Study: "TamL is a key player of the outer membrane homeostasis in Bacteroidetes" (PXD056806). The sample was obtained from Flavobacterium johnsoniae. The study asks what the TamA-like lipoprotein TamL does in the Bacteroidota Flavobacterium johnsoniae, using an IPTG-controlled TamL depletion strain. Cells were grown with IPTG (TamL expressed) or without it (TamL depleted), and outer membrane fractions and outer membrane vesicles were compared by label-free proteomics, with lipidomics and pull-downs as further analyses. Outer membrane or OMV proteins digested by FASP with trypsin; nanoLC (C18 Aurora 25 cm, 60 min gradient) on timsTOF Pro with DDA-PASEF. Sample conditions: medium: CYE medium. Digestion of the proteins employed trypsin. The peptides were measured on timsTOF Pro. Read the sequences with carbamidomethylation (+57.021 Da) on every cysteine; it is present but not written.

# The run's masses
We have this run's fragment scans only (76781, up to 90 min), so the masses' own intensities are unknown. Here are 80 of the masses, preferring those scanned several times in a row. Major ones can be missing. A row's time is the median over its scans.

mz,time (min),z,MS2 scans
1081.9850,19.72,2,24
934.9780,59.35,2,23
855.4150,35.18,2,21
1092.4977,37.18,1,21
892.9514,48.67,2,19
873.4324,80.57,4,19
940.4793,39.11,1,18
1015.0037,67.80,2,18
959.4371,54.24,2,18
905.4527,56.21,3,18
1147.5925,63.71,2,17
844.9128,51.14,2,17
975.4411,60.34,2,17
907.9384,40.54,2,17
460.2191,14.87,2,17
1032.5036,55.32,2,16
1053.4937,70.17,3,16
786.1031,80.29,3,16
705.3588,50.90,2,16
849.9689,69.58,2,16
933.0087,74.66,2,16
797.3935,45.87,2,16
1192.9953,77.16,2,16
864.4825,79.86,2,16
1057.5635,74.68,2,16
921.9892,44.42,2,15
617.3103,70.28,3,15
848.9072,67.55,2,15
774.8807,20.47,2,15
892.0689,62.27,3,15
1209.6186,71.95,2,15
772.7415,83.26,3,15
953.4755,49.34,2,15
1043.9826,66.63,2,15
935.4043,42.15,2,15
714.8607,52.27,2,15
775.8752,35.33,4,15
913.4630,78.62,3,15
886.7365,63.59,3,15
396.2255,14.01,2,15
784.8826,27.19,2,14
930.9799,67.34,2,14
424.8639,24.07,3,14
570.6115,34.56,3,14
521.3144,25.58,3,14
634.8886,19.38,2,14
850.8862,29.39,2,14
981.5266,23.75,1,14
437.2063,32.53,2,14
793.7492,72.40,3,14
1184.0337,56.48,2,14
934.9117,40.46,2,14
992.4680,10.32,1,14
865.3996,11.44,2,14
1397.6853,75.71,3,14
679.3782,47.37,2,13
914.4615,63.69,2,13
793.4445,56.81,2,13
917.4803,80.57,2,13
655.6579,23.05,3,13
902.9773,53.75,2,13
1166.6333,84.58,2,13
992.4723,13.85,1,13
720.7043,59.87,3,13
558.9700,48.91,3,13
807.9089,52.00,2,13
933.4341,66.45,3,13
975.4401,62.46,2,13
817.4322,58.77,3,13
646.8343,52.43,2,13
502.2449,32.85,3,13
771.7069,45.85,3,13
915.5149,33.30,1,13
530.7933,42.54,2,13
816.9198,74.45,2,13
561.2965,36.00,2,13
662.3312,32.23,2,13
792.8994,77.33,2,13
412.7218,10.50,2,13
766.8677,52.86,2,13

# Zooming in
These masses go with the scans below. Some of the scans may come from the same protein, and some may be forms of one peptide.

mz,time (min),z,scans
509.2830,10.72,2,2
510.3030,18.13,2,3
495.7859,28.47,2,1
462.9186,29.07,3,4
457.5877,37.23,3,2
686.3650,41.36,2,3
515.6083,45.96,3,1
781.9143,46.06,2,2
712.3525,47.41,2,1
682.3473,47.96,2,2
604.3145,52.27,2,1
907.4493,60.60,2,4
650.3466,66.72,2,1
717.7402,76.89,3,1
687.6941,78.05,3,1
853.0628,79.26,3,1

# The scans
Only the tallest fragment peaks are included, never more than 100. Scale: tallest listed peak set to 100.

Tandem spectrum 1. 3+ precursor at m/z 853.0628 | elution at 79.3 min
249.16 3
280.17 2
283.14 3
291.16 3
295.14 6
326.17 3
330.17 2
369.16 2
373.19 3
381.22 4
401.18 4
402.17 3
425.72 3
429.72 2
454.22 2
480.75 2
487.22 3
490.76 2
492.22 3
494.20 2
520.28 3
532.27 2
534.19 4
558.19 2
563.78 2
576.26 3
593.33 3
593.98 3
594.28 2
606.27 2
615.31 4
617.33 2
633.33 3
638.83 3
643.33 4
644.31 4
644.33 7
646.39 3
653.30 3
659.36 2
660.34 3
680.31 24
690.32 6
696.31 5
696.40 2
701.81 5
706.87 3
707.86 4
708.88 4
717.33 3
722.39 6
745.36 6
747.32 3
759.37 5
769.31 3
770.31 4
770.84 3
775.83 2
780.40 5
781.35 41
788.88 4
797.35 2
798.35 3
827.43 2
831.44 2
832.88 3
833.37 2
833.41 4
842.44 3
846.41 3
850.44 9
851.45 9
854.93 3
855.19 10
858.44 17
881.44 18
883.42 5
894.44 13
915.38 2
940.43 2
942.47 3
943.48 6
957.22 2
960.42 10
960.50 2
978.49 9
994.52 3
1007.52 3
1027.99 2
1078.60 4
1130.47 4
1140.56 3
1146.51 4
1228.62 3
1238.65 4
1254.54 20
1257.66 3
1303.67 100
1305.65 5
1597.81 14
Potential peptides: {"VGNDTYFYPQSFMILTGSNMSGK": "strong"}
Annotated peaks: y8 (781.35), y7 (680.31), b11-H2O (1254.54), y9 (894.44), b8 (960.42), y12²⁺ (643.33), y10 (1007.52), y3 (291.16), b5 (487.22), b7 (797.35)

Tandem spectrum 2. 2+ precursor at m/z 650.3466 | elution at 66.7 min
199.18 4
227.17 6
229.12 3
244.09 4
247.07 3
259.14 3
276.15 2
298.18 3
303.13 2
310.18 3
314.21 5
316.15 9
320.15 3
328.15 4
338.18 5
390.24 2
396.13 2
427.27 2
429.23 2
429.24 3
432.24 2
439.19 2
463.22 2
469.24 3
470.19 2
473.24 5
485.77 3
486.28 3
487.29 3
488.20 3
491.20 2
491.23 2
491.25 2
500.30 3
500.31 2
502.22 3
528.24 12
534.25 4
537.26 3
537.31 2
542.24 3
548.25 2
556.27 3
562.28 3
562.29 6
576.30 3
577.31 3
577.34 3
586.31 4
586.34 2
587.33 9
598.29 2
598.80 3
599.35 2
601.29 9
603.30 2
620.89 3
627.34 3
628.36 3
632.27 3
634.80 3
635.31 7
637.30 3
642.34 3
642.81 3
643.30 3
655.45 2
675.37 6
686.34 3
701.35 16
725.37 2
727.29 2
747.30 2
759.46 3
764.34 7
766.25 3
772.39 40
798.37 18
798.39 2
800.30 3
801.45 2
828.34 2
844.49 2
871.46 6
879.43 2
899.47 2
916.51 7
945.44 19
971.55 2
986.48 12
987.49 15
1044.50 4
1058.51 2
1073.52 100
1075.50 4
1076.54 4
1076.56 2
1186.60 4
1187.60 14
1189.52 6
Potential peptides: {"LLSDVADLYYK": "very strong"}
Annotated peaks: y9 (1073.52), y6 (772.39), y5 (701.35), y8 M+1 (987.49), y8 (986.48), int(LSD) (316.15), y7 (871.46), b2 (227.17), y3 (473.24), b3 (314.21), y4 (586.31), y10 (1186.60), a2 (199.18), y2 (310.18), y9²⁺ (537.26), b4 (429.24), b6 (599.35), int(ADLY) (463.22)

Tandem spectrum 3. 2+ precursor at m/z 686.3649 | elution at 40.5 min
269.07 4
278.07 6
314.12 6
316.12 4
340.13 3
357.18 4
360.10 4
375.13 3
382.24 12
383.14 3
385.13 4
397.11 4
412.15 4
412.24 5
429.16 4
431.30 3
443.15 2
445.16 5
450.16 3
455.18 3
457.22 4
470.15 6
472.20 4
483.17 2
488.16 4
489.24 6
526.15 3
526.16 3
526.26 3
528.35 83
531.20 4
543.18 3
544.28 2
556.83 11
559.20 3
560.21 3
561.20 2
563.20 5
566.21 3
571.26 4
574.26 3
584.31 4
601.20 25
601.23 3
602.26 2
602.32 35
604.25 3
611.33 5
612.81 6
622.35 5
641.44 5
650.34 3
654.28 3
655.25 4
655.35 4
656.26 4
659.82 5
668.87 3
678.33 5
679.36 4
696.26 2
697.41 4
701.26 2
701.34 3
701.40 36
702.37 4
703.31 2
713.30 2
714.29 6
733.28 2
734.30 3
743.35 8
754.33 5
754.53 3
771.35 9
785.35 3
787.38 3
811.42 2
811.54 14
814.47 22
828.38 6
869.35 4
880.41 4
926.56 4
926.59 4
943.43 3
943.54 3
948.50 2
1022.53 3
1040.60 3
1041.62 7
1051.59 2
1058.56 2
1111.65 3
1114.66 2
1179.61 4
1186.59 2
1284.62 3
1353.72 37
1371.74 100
Potential peptides: {"EMANN(deam)GLIPGVKK": "strong"}
Annotated peaks: p (1371.74), y5 (528.35), b6-NH3 (601.20), y8 (811.54), int(PGVK) (382.24), b3-H2O (314.12), b7-NH3 (714.29), y6 (641.44), y9 (926.56), y7 (754.53), y10 (1040.60), y11 (1111.65), b5-H2O (543.18), y4 (431.30), b7-H2O (713.30), b5 (561.20)

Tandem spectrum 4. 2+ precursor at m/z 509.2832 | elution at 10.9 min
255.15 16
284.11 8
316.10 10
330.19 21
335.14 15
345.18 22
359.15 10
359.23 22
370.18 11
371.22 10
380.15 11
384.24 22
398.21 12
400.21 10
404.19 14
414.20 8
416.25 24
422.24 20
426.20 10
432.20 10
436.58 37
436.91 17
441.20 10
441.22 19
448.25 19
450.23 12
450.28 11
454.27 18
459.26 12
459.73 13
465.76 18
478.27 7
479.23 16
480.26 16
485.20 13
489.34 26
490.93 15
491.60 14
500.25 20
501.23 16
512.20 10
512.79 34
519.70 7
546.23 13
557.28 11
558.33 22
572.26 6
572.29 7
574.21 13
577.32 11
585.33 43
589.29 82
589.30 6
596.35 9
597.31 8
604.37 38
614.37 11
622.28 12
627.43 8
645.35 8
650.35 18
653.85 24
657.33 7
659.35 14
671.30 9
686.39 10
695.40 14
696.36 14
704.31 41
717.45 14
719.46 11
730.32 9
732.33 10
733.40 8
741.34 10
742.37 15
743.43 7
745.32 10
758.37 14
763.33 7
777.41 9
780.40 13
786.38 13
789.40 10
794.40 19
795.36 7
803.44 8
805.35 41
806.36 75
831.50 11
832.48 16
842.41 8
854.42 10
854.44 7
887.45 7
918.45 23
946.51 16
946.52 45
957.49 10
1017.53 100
Potential peptides: {"ADNIDKTIK": "strong"}
Annotated peaks: y8 (946.52), y5 (604.37), y4 (489.34), y7²⁺ (416.25), y6²⁺ (359.23), y6 (717.45), b7 (758.37), y7 (831.50), b7-NH3 (741.34), b8-NH3 (854.42), b5-NH3 (512.20), b4 (414.20), b6 (657.33)

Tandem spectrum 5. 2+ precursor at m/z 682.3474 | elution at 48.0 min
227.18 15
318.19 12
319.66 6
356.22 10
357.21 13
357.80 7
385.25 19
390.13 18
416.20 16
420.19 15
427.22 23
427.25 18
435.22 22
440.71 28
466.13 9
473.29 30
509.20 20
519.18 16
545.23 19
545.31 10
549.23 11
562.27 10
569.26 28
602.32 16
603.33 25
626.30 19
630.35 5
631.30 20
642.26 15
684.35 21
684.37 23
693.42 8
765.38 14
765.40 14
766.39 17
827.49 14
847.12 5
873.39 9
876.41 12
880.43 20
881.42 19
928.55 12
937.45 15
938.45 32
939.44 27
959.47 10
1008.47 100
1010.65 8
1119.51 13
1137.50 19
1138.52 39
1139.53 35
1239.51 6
Potential peptides: {"LLEAGDYEGLQR": "very strong"}
Annotated peaks: y9 (1008.47), y4 (473.29), y7²⁺ (440.71), y10²⁺ (569.26), y7 (880.43), y10 (1137.50), b4 (427.25), y5 (602.32), b2 (227.18), y8 (937.45), y6 (765.38), y10-H2O (1119.51), b3 (356.22), b8-H2O (873.39)

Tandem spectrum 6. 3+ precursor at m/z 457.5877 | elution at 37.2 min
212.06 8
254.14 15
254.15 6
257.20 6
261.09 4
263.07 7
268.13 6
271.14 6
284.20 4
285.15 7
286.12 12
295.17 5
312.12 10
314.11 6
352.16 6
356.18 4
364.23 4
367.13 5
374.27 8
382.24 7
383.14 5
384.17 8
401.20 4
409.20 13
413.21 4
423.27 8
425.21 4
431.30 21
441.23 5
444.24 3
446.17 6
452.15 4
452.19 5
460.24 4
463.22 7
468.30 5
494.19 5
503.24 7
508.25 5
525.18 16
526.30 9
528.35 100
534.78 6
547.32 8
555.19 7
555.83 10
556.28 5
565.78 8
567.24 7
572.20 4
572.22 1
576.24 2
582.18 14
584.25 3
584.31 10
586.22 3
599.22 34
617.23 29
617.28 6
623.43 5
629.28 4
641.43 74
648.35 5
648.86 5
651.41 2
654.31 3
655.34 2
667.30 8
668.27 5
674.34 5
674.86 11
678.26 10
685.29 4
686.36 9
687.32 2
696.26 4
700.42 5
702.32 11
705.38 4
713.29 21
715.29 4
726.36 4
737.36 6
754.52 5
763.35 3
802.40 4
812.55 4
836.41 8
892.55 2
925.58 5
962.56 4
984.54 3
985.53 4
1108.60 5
Relative to scan 3, this peptide measures about 0.97 Da lighter. Shared peaks include scan 3's y4, y5, y6 and y7. Shifted by that mass: that scan's y9 to 925.58.
Potential peptides: {"EMANNGLIPGVKK": "very strong"}
Annotated peaks: y5 (528.35), y6 (641.43), b6-H2O (599.22), b6 (617.23), b7-NH3 (713.29), y4 (431.30), y11²⁺ (555.83), y11-NH3²⁺ (547.32), y3 (374.27), int(NGL) (285.15), y2-H2O (257.20), int(PGV) (254.15), b4 (446.17), b3-H2O (314.11), y7 (754.52), y9 (925.58), int(GLI) (284.20), b2 (261.09)

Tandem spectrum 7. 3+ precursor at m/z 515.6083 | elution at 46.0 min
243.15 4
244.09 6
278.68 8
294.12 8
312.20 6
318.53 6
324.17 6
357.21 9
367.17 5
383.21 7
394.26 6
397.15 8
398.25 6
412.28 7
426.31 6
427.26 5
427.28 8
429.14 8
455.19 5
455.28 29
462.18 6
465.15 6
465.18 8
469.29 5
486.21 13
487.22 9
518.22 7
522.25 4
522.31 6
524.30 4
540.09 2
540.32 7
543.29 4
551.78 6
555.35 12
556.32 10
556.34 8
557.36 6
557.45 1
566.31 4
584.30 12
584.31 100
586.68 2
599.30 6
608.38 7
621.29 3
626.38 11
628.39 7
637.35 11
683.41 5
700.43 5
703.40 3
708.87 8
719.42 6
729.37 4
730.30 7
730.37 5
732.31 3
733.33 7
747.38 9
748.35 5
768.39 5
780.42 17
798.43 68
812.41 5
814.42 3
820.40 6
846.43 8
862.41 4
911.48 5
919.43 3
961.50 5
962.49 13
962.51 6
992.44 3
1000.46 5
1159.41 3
Potential peptides: unknown

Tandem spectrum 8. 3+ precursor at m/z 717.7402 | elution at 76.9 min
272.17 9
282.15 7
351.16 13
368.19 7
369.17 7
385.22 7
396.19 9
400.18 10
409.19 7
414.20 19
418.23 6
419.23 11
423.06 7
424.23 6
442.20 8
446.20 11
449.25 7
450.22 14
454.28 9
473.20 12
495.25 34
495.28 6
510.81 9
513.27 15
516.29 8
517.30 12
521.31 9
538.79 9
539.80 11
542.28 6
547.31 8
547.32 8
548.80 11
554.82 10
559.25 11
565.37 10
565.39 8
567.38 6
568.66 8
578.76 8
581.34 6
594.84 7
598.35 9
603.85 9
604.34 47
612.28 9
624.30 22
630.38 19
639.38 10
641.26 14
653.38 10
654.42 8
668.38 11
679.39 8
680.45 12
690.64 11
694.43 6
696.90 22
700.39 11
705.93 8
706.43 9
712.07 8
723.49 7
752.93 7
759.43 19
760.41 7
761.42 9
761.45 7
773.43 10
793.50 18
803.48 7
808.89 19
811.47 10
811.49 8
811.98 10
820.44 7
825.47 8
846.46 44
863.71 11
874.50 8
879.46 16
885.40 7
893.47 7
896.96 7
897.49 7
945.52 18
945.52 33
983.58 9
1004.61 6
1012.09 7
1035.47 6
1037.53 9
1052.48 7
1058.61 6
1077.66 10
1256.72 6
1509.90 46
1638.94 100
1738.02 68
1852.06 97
Potential peptides: {"EGLNVEVRPVIVSELVEAAK": "very strong"}
Annotated peaks: y15 (1638.94), y17 (1852.06), y16 (1738.02), y14 (1509.90), y8 (846.46), b5-H2O (495.25), y9 (945.52), b13²⁺ (696.90), b6-H2O (624.30), b4 (414.20), y6 (630.38), y7 (759.43), b8-H2O (879.46), b5 (513.27), y5 (517.30), b12²⁺ (653.38), y15-NH3²⁺ (811.47), b11²⁺ (603.85), b4-H2O (396.19), y13²⁺ M+1 (706.43), b14²⁺ (761.42), b10-NH3²⁺ (538.79), b10²⁺ (547.31), p-NH3³⁺ (712.07), y13²⁺ (705.93), int(EVR) (385.22), b8²⁺ (449.25), b11-H2O²⁺ (594.84), b3-H2O (282.15), b8 (897.49), y10 (1058.61), y4 (418.23)

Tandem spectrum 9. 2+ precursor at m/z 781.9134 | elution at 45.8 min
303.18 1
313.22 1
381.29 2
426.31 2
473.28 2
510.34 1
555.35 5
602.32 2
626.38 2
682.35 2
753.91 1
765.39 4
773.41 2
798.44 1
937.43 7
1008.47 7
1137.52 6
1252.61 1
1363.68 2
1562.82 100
Compared with scan 5, the neutral mass is about 199.13 Da heavier. Recurring here: scan 5's y4, y5, y6, y8, y9 and y10. Shifted by that mass: scan 5's b2 to 426.31 (b4 here), b3 to 555.35 (b5 here), b4 to 626.38 (b6 here).
Potential peptides: {"KALLEAGDYEGLQR": "very strong"}
Annotated peaks: p (1562.82), y8 (937.43), y9 (1008.47), y10 (1137.52), b5 (555.35), y6 (765.39), y12²⁺ (682.35), y12 (1363.68), b6 (626.38), b4 (426.31), p-NH3²⁺ (773.41), y4 (473.28), y5 (602.32), b3 (313.22), y2 (303.18), b8 (798.44)

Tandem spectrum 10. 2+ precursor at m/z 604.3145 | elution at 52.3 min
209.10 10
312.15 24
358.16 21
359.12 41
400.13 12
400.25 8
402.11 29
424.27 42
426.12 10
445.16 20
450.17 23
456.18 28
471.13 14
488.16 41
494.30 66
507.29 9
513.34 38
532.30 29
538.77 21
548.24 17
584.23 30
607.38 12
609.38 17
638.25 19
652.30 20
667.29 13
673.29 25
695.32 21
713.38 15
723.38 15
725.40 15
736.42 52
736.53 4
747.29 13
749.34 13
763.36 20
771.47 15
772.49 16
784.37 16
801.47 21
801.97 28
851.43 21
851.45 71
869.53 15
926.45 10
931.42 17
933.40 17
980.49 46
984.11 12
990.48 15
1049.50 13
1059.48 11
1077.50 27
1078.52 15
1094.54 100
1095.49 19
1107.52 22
Potential peptides: {"INEDEIAYLK": "very strong"}
Annotated peaks: y9 (1094.54), y7 (851.45), y4 (494.30), y6 (736.42), y8 (980.49), int(NED) (359.12), int(NEDE) (488.16), b5-NH3 (584.23), y9-NH3 (1077.50), y9-H2O²⁺ (538.77), int(DEI) (358.16), b8-NH3 (931.42), y5 (607.38)

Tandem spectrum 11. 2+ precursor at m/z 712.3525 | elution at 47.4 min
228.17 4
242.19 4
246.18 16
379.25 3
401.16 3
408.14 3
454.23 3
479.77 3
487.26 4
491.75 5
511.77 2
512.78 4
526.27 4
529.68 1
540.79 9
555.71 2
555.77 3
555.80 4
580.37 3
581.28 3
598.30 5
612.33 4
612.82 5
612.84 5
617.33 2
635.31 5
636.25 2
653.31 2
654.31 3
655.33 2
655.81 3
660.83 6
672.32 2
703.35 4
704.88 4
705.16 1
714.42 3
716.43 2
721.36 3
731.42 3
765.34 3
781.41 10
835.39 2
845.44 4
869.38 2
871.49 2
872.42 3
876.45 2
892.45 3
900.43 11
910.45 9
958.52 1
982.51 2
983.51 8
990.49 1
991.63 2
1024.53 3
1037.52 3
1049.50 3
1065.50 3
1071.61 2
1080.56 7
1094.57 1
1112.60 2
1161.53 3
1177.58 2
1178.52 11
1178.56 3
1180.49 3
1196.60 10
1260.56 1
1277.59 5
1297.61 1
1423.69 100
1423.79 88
Potential peptides: {"DIDGLEKEYDVK": "very strong"}
Annotated peaks: p (1423.69), y2 (246.18), b8 (900.43), b10 (1178.52), y6 (781.41), y7 (910.45), y9 (1080.56), b11 (1277.59), y10²⁺ (598.30), y2-H2O (228.17), p-H2O²⁺ (703.35), int(EYD) (408.14), y10-NH3 (1178.56), b4 (401.16), y10-H2O (1177.58), y5 (653.31), b11-NH3 (1260.56)

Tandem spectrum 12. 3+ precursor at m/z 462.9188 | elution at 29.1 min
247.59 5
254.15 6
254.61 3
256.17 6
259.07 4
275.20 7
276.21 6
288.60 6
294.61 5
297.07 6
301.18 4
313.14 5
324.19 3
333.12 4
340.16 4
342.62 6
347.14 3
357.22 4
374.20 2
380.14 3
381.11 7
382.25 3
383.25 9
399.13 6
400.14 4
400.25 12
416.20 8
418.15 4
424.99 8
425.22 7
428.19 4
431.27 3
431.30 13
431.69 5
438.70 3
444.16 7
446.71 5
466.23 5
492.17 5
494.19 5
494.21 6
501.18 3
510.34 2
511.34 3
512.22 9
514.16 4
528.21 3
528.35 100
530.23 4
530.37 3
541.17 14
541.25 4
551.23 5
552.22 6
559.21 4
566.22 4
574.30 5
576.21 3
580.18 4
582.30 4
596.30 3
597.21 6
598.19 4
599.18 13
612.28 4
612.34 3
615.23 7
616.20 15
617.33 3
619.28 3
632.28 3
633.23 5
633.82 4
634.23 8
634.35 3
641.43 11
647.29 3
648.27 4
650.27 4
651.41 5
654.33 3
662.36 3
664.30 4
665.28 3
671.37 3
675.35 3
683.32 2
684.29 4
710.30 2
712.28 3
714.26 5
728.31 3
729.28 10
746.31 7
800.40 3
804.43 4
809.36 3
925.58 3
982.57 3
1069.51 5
Against scan 6, the neutral mass is about 15.99 Da heavier. Shared peaks include scan 6's y4, y5, y6 and y9. Shifted by that mass: that scan's b6 to 633.23.
Potential peptides: {"EM(ox)ANNGLIPGVKK": "very strong"}
Annotated peaks: y5 (528.35), b6-NH3 (616.20), y4 (431.30), y6 (641.43), b7-NH3 (729.28), b7 (746.31), b4-H2O (444.16), y5-NH3²⁺ (256.17), b6 (633.23), b2-H2O (259.07), int(M(ox)AN) (333.12), b5 (576.21), b7-H2O (728.31), y9 (925.58)

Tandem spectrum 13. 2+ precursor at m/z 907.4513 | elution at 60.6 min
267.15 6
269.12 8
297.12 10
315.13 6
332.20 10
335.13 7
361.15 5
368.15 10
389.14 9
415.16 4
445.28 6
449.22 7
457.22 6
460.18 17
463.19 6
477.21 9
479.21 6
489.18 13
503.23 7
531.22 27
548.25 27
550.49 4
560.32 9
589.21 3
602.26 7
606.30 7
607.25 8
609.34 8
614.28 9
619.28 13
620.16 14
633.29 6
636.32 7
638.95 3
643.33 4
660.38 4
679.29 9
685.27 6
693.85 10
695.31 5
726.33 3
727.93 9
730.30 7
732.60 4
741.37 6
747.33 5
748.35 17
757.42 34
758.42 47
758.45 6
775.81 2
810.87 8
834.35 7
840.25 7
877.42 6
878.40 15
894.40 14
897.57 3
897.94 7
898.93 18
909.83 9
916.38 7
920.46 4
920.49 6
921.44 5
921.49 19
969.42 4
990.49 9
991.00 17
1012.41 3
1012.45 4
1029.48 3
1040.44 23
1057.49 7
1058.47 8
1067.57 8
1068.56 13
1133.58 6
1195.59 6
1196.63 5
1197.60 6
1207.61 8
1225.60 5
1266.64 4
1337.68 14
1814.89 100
Potential peptides: {"AAGNYAAQFYPTNLANK": "very strong"}
Annotated peaks: y7 (757.42), b6 (548.25), b6-NH3 (531.22), b10-NH3 (1040.44), p-NH3²⁺ (898.93), b5-NH3 (460.18), b9 (894.40), y12 (1337.68), b7 (619.28), b4-NH3 (297.12), y3 (332.20), b5 (477.21), y9 (1067.57), b10 (1057.49), b8-NH3 (730.30), b7-NH3 (602.26), a5 (449.22), y8 (920.49), y10 (1195.59), y4 (445.28), b8 (747.33), y6 (660.38), y6-NH3 (643.33), y11 (1266.64), a10 (1029.48)

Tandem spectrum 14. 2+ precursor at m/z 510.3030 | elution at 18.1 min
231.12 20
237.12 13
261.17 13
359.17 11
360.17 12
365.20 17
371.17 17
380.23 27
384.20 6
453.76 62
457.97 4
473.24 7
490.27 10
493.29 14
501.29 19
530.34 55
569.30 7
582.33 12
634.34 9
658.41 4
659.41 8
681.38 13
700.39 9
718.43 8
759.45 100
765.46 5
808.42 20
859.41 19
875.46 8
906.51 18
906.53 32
Potential peptides: {"IFTQINKR": "very strong"}
Annotated peaks: y6 (759.45), y7²⁺ (453.76), y4 (530.34), y6²⁺ (380.23), p-H2O²⁺ (501.29), y7 (906.51), b4 (490.27), b4-NH3 (473.24), y5 (658.41)

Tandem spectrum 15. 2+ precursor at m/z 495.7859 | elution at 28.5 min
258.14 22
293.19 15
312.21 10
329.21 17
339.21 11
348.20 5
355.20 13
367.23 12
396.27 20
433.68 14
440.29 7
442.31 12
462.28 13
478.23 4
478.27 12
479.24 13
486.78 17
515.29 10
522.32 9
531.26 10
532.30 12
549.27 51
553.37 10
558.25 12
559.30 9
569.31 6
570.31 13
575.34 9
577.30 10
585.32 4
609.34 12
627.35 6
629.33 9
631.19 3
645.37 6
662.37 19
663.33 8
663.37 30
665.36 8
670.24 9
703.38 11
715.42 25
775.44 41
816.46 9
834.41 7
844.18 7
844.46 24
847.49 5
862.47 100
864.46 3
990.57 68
Potential peptides: {"KSLIAMAEK": "very strong"}
Annotated peaks: y8 (862.47), p (990.57), y5 (549.27), y7 (775.44), b7 (715.42), b8 (844.46), y2-H2O (258.14), y6 (662.37), p-H2O²⁺ (486.78), b4 (442.31), y5-H2O (531.26), a8 (816.46), b6-NH3 (627.35), y4 (478.23)

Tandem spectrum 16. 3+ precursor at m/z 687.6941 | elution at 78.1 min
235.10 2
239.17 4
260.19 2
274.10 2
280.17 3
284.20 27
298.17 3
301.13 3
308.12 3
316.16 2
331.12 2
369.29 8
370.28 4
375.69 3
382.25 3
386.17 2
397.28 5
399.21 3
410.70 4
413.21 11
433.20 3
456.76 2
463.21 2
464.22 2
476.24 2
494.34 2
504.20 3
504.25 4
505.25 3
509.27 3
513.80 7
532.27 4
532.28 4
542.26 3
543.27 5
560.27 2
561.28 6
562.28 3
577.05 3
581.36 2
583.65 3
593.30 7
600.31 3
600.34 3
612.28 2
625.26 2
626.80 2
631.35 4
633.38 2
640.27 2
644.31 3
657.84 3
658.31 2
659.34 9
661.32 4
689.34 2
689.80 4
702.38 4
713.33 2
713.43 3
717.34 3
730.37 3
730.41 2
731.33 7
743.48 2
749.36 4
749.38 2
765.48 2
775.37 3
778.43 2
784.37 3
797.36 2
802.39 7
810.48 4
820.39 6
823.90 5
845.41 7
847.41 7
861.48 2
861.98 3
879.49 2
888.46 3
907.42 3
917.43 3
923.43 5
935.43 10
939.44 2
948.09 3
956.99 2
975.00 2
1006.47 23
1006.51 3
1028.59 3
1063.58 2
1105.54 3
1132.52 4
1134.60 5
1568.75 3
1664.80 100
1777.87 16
Potential peptides: {"LGLLPSLDFVADASGTHYGK": "very strong"}
Annotated peaks: y16 (1664.80), b3 (284.20), y10 (1006.47), y17 (1777.87), y9 (935.43), int(PSLDFV) (659.34), a4 (369.29), y8-H2O (802.39), y7-H2O (731.33), y8 (820.39), y16-H2O²⁺ (823.90), b4 (397.28), y8²⁺ (410.70), y7 (749.36), y4 (504.25), y15-H2O²⁺ (775.37), y11 (1105.54), y15²⁺ (784.37), y9-H2O (917.43), y6-H2O (644.31), b5 (494.34), y12²⁺ (626.80), b6 (581.36)

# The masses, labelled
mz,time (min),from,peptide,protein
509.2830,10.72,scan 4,ADNIDKTIK,DNA mismatch repair protein MutS domain protein (A5FGE2)
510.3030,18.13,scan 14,IFTQINKR,DNA mismatch repair protein MutS domain protein (A5FGE2)
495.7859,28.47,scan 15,KSLIAMAEK,Branched-chain-amino-acid aminotransferase (A5FAK5)
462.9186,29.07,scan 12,EM(ox)ANNGLIPGVKK,rpsN
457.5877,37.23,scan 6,EMANNGLIPGVKK,rpsN
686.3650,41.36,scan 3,EMANN(deam)GLIPGVKK,rpsN
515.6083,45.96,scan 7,unknown,-
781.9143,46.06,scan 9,KALLEAGDYEGLQR,rpsN
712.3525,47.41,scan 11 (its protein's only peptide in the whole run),DIDGLEKEYDVK,YceI-like domain-containing protein (A0A1M5KE98) (rests on one peptide)
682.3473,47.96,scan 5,LLEAGDYEGLQR,rpsN
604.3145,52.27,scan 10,INEDEIAYLK,DNA mismatch repair protein MutS domain protein (A5FGE2)
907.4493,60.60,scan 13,AAGNYAAQFYPTNLANK,Branched-chain-amino-acid aminotransferase (A5FAK5)
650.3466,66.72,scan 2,LLSDVADLYYK,"Efflux transporter, outer membrane factor (OMF) lipoprotein, NodT family (A0A1M5MXX9)"
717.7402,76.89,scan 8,EGLNVEVRPVIVSELVEAAK,Branched-chain-amino-acid aminotransferase (A5FAK5)
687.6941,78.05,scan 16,LGLLPSLDFVADASGTHYGK,"Efflux transporter, outer membrane factor (OMF) lipoprotein, NodT family (A0A1M5MXX9)"
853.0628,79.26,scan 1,VGNDTYFYPQSFMILTGSNMSGK,DNA mismatch repair protein MutS domain protein (A5FGE2)

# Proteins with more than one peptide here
- Scans 1, 4, 10 and 14: 4 peptides of DNA mismatch repair protein MutS domain protein (Fjoh_2709, A5FGE2). These scans cover residues 14-21, 85-94, 261-269 and 406-428 of its 590 residues.
- Scans 2 and 16: 2 peptides of Efflux transporter, outer membrane factor (OMF) lipoprotein, NodT family (SAMN05444388_104346, A0A1M5MXX9). These scans cover residues 99-118 and 190-200 of its 484 residues.
- Scans 3, 5, 6, 9 and 12: 3 peptides of Small ribosomal subunit protein uS14 (rpsN, A5FN08). These scans cover residues 25-38 and 74-86 of its 89 residues.
- Scans 8, 13 and 15: 3 peptides of Branched-chain-amino-acid aminotransferase (Fjoh_4770, A5FAK5). These scans cover residues 198-214 and 263-291 of its 356 residues.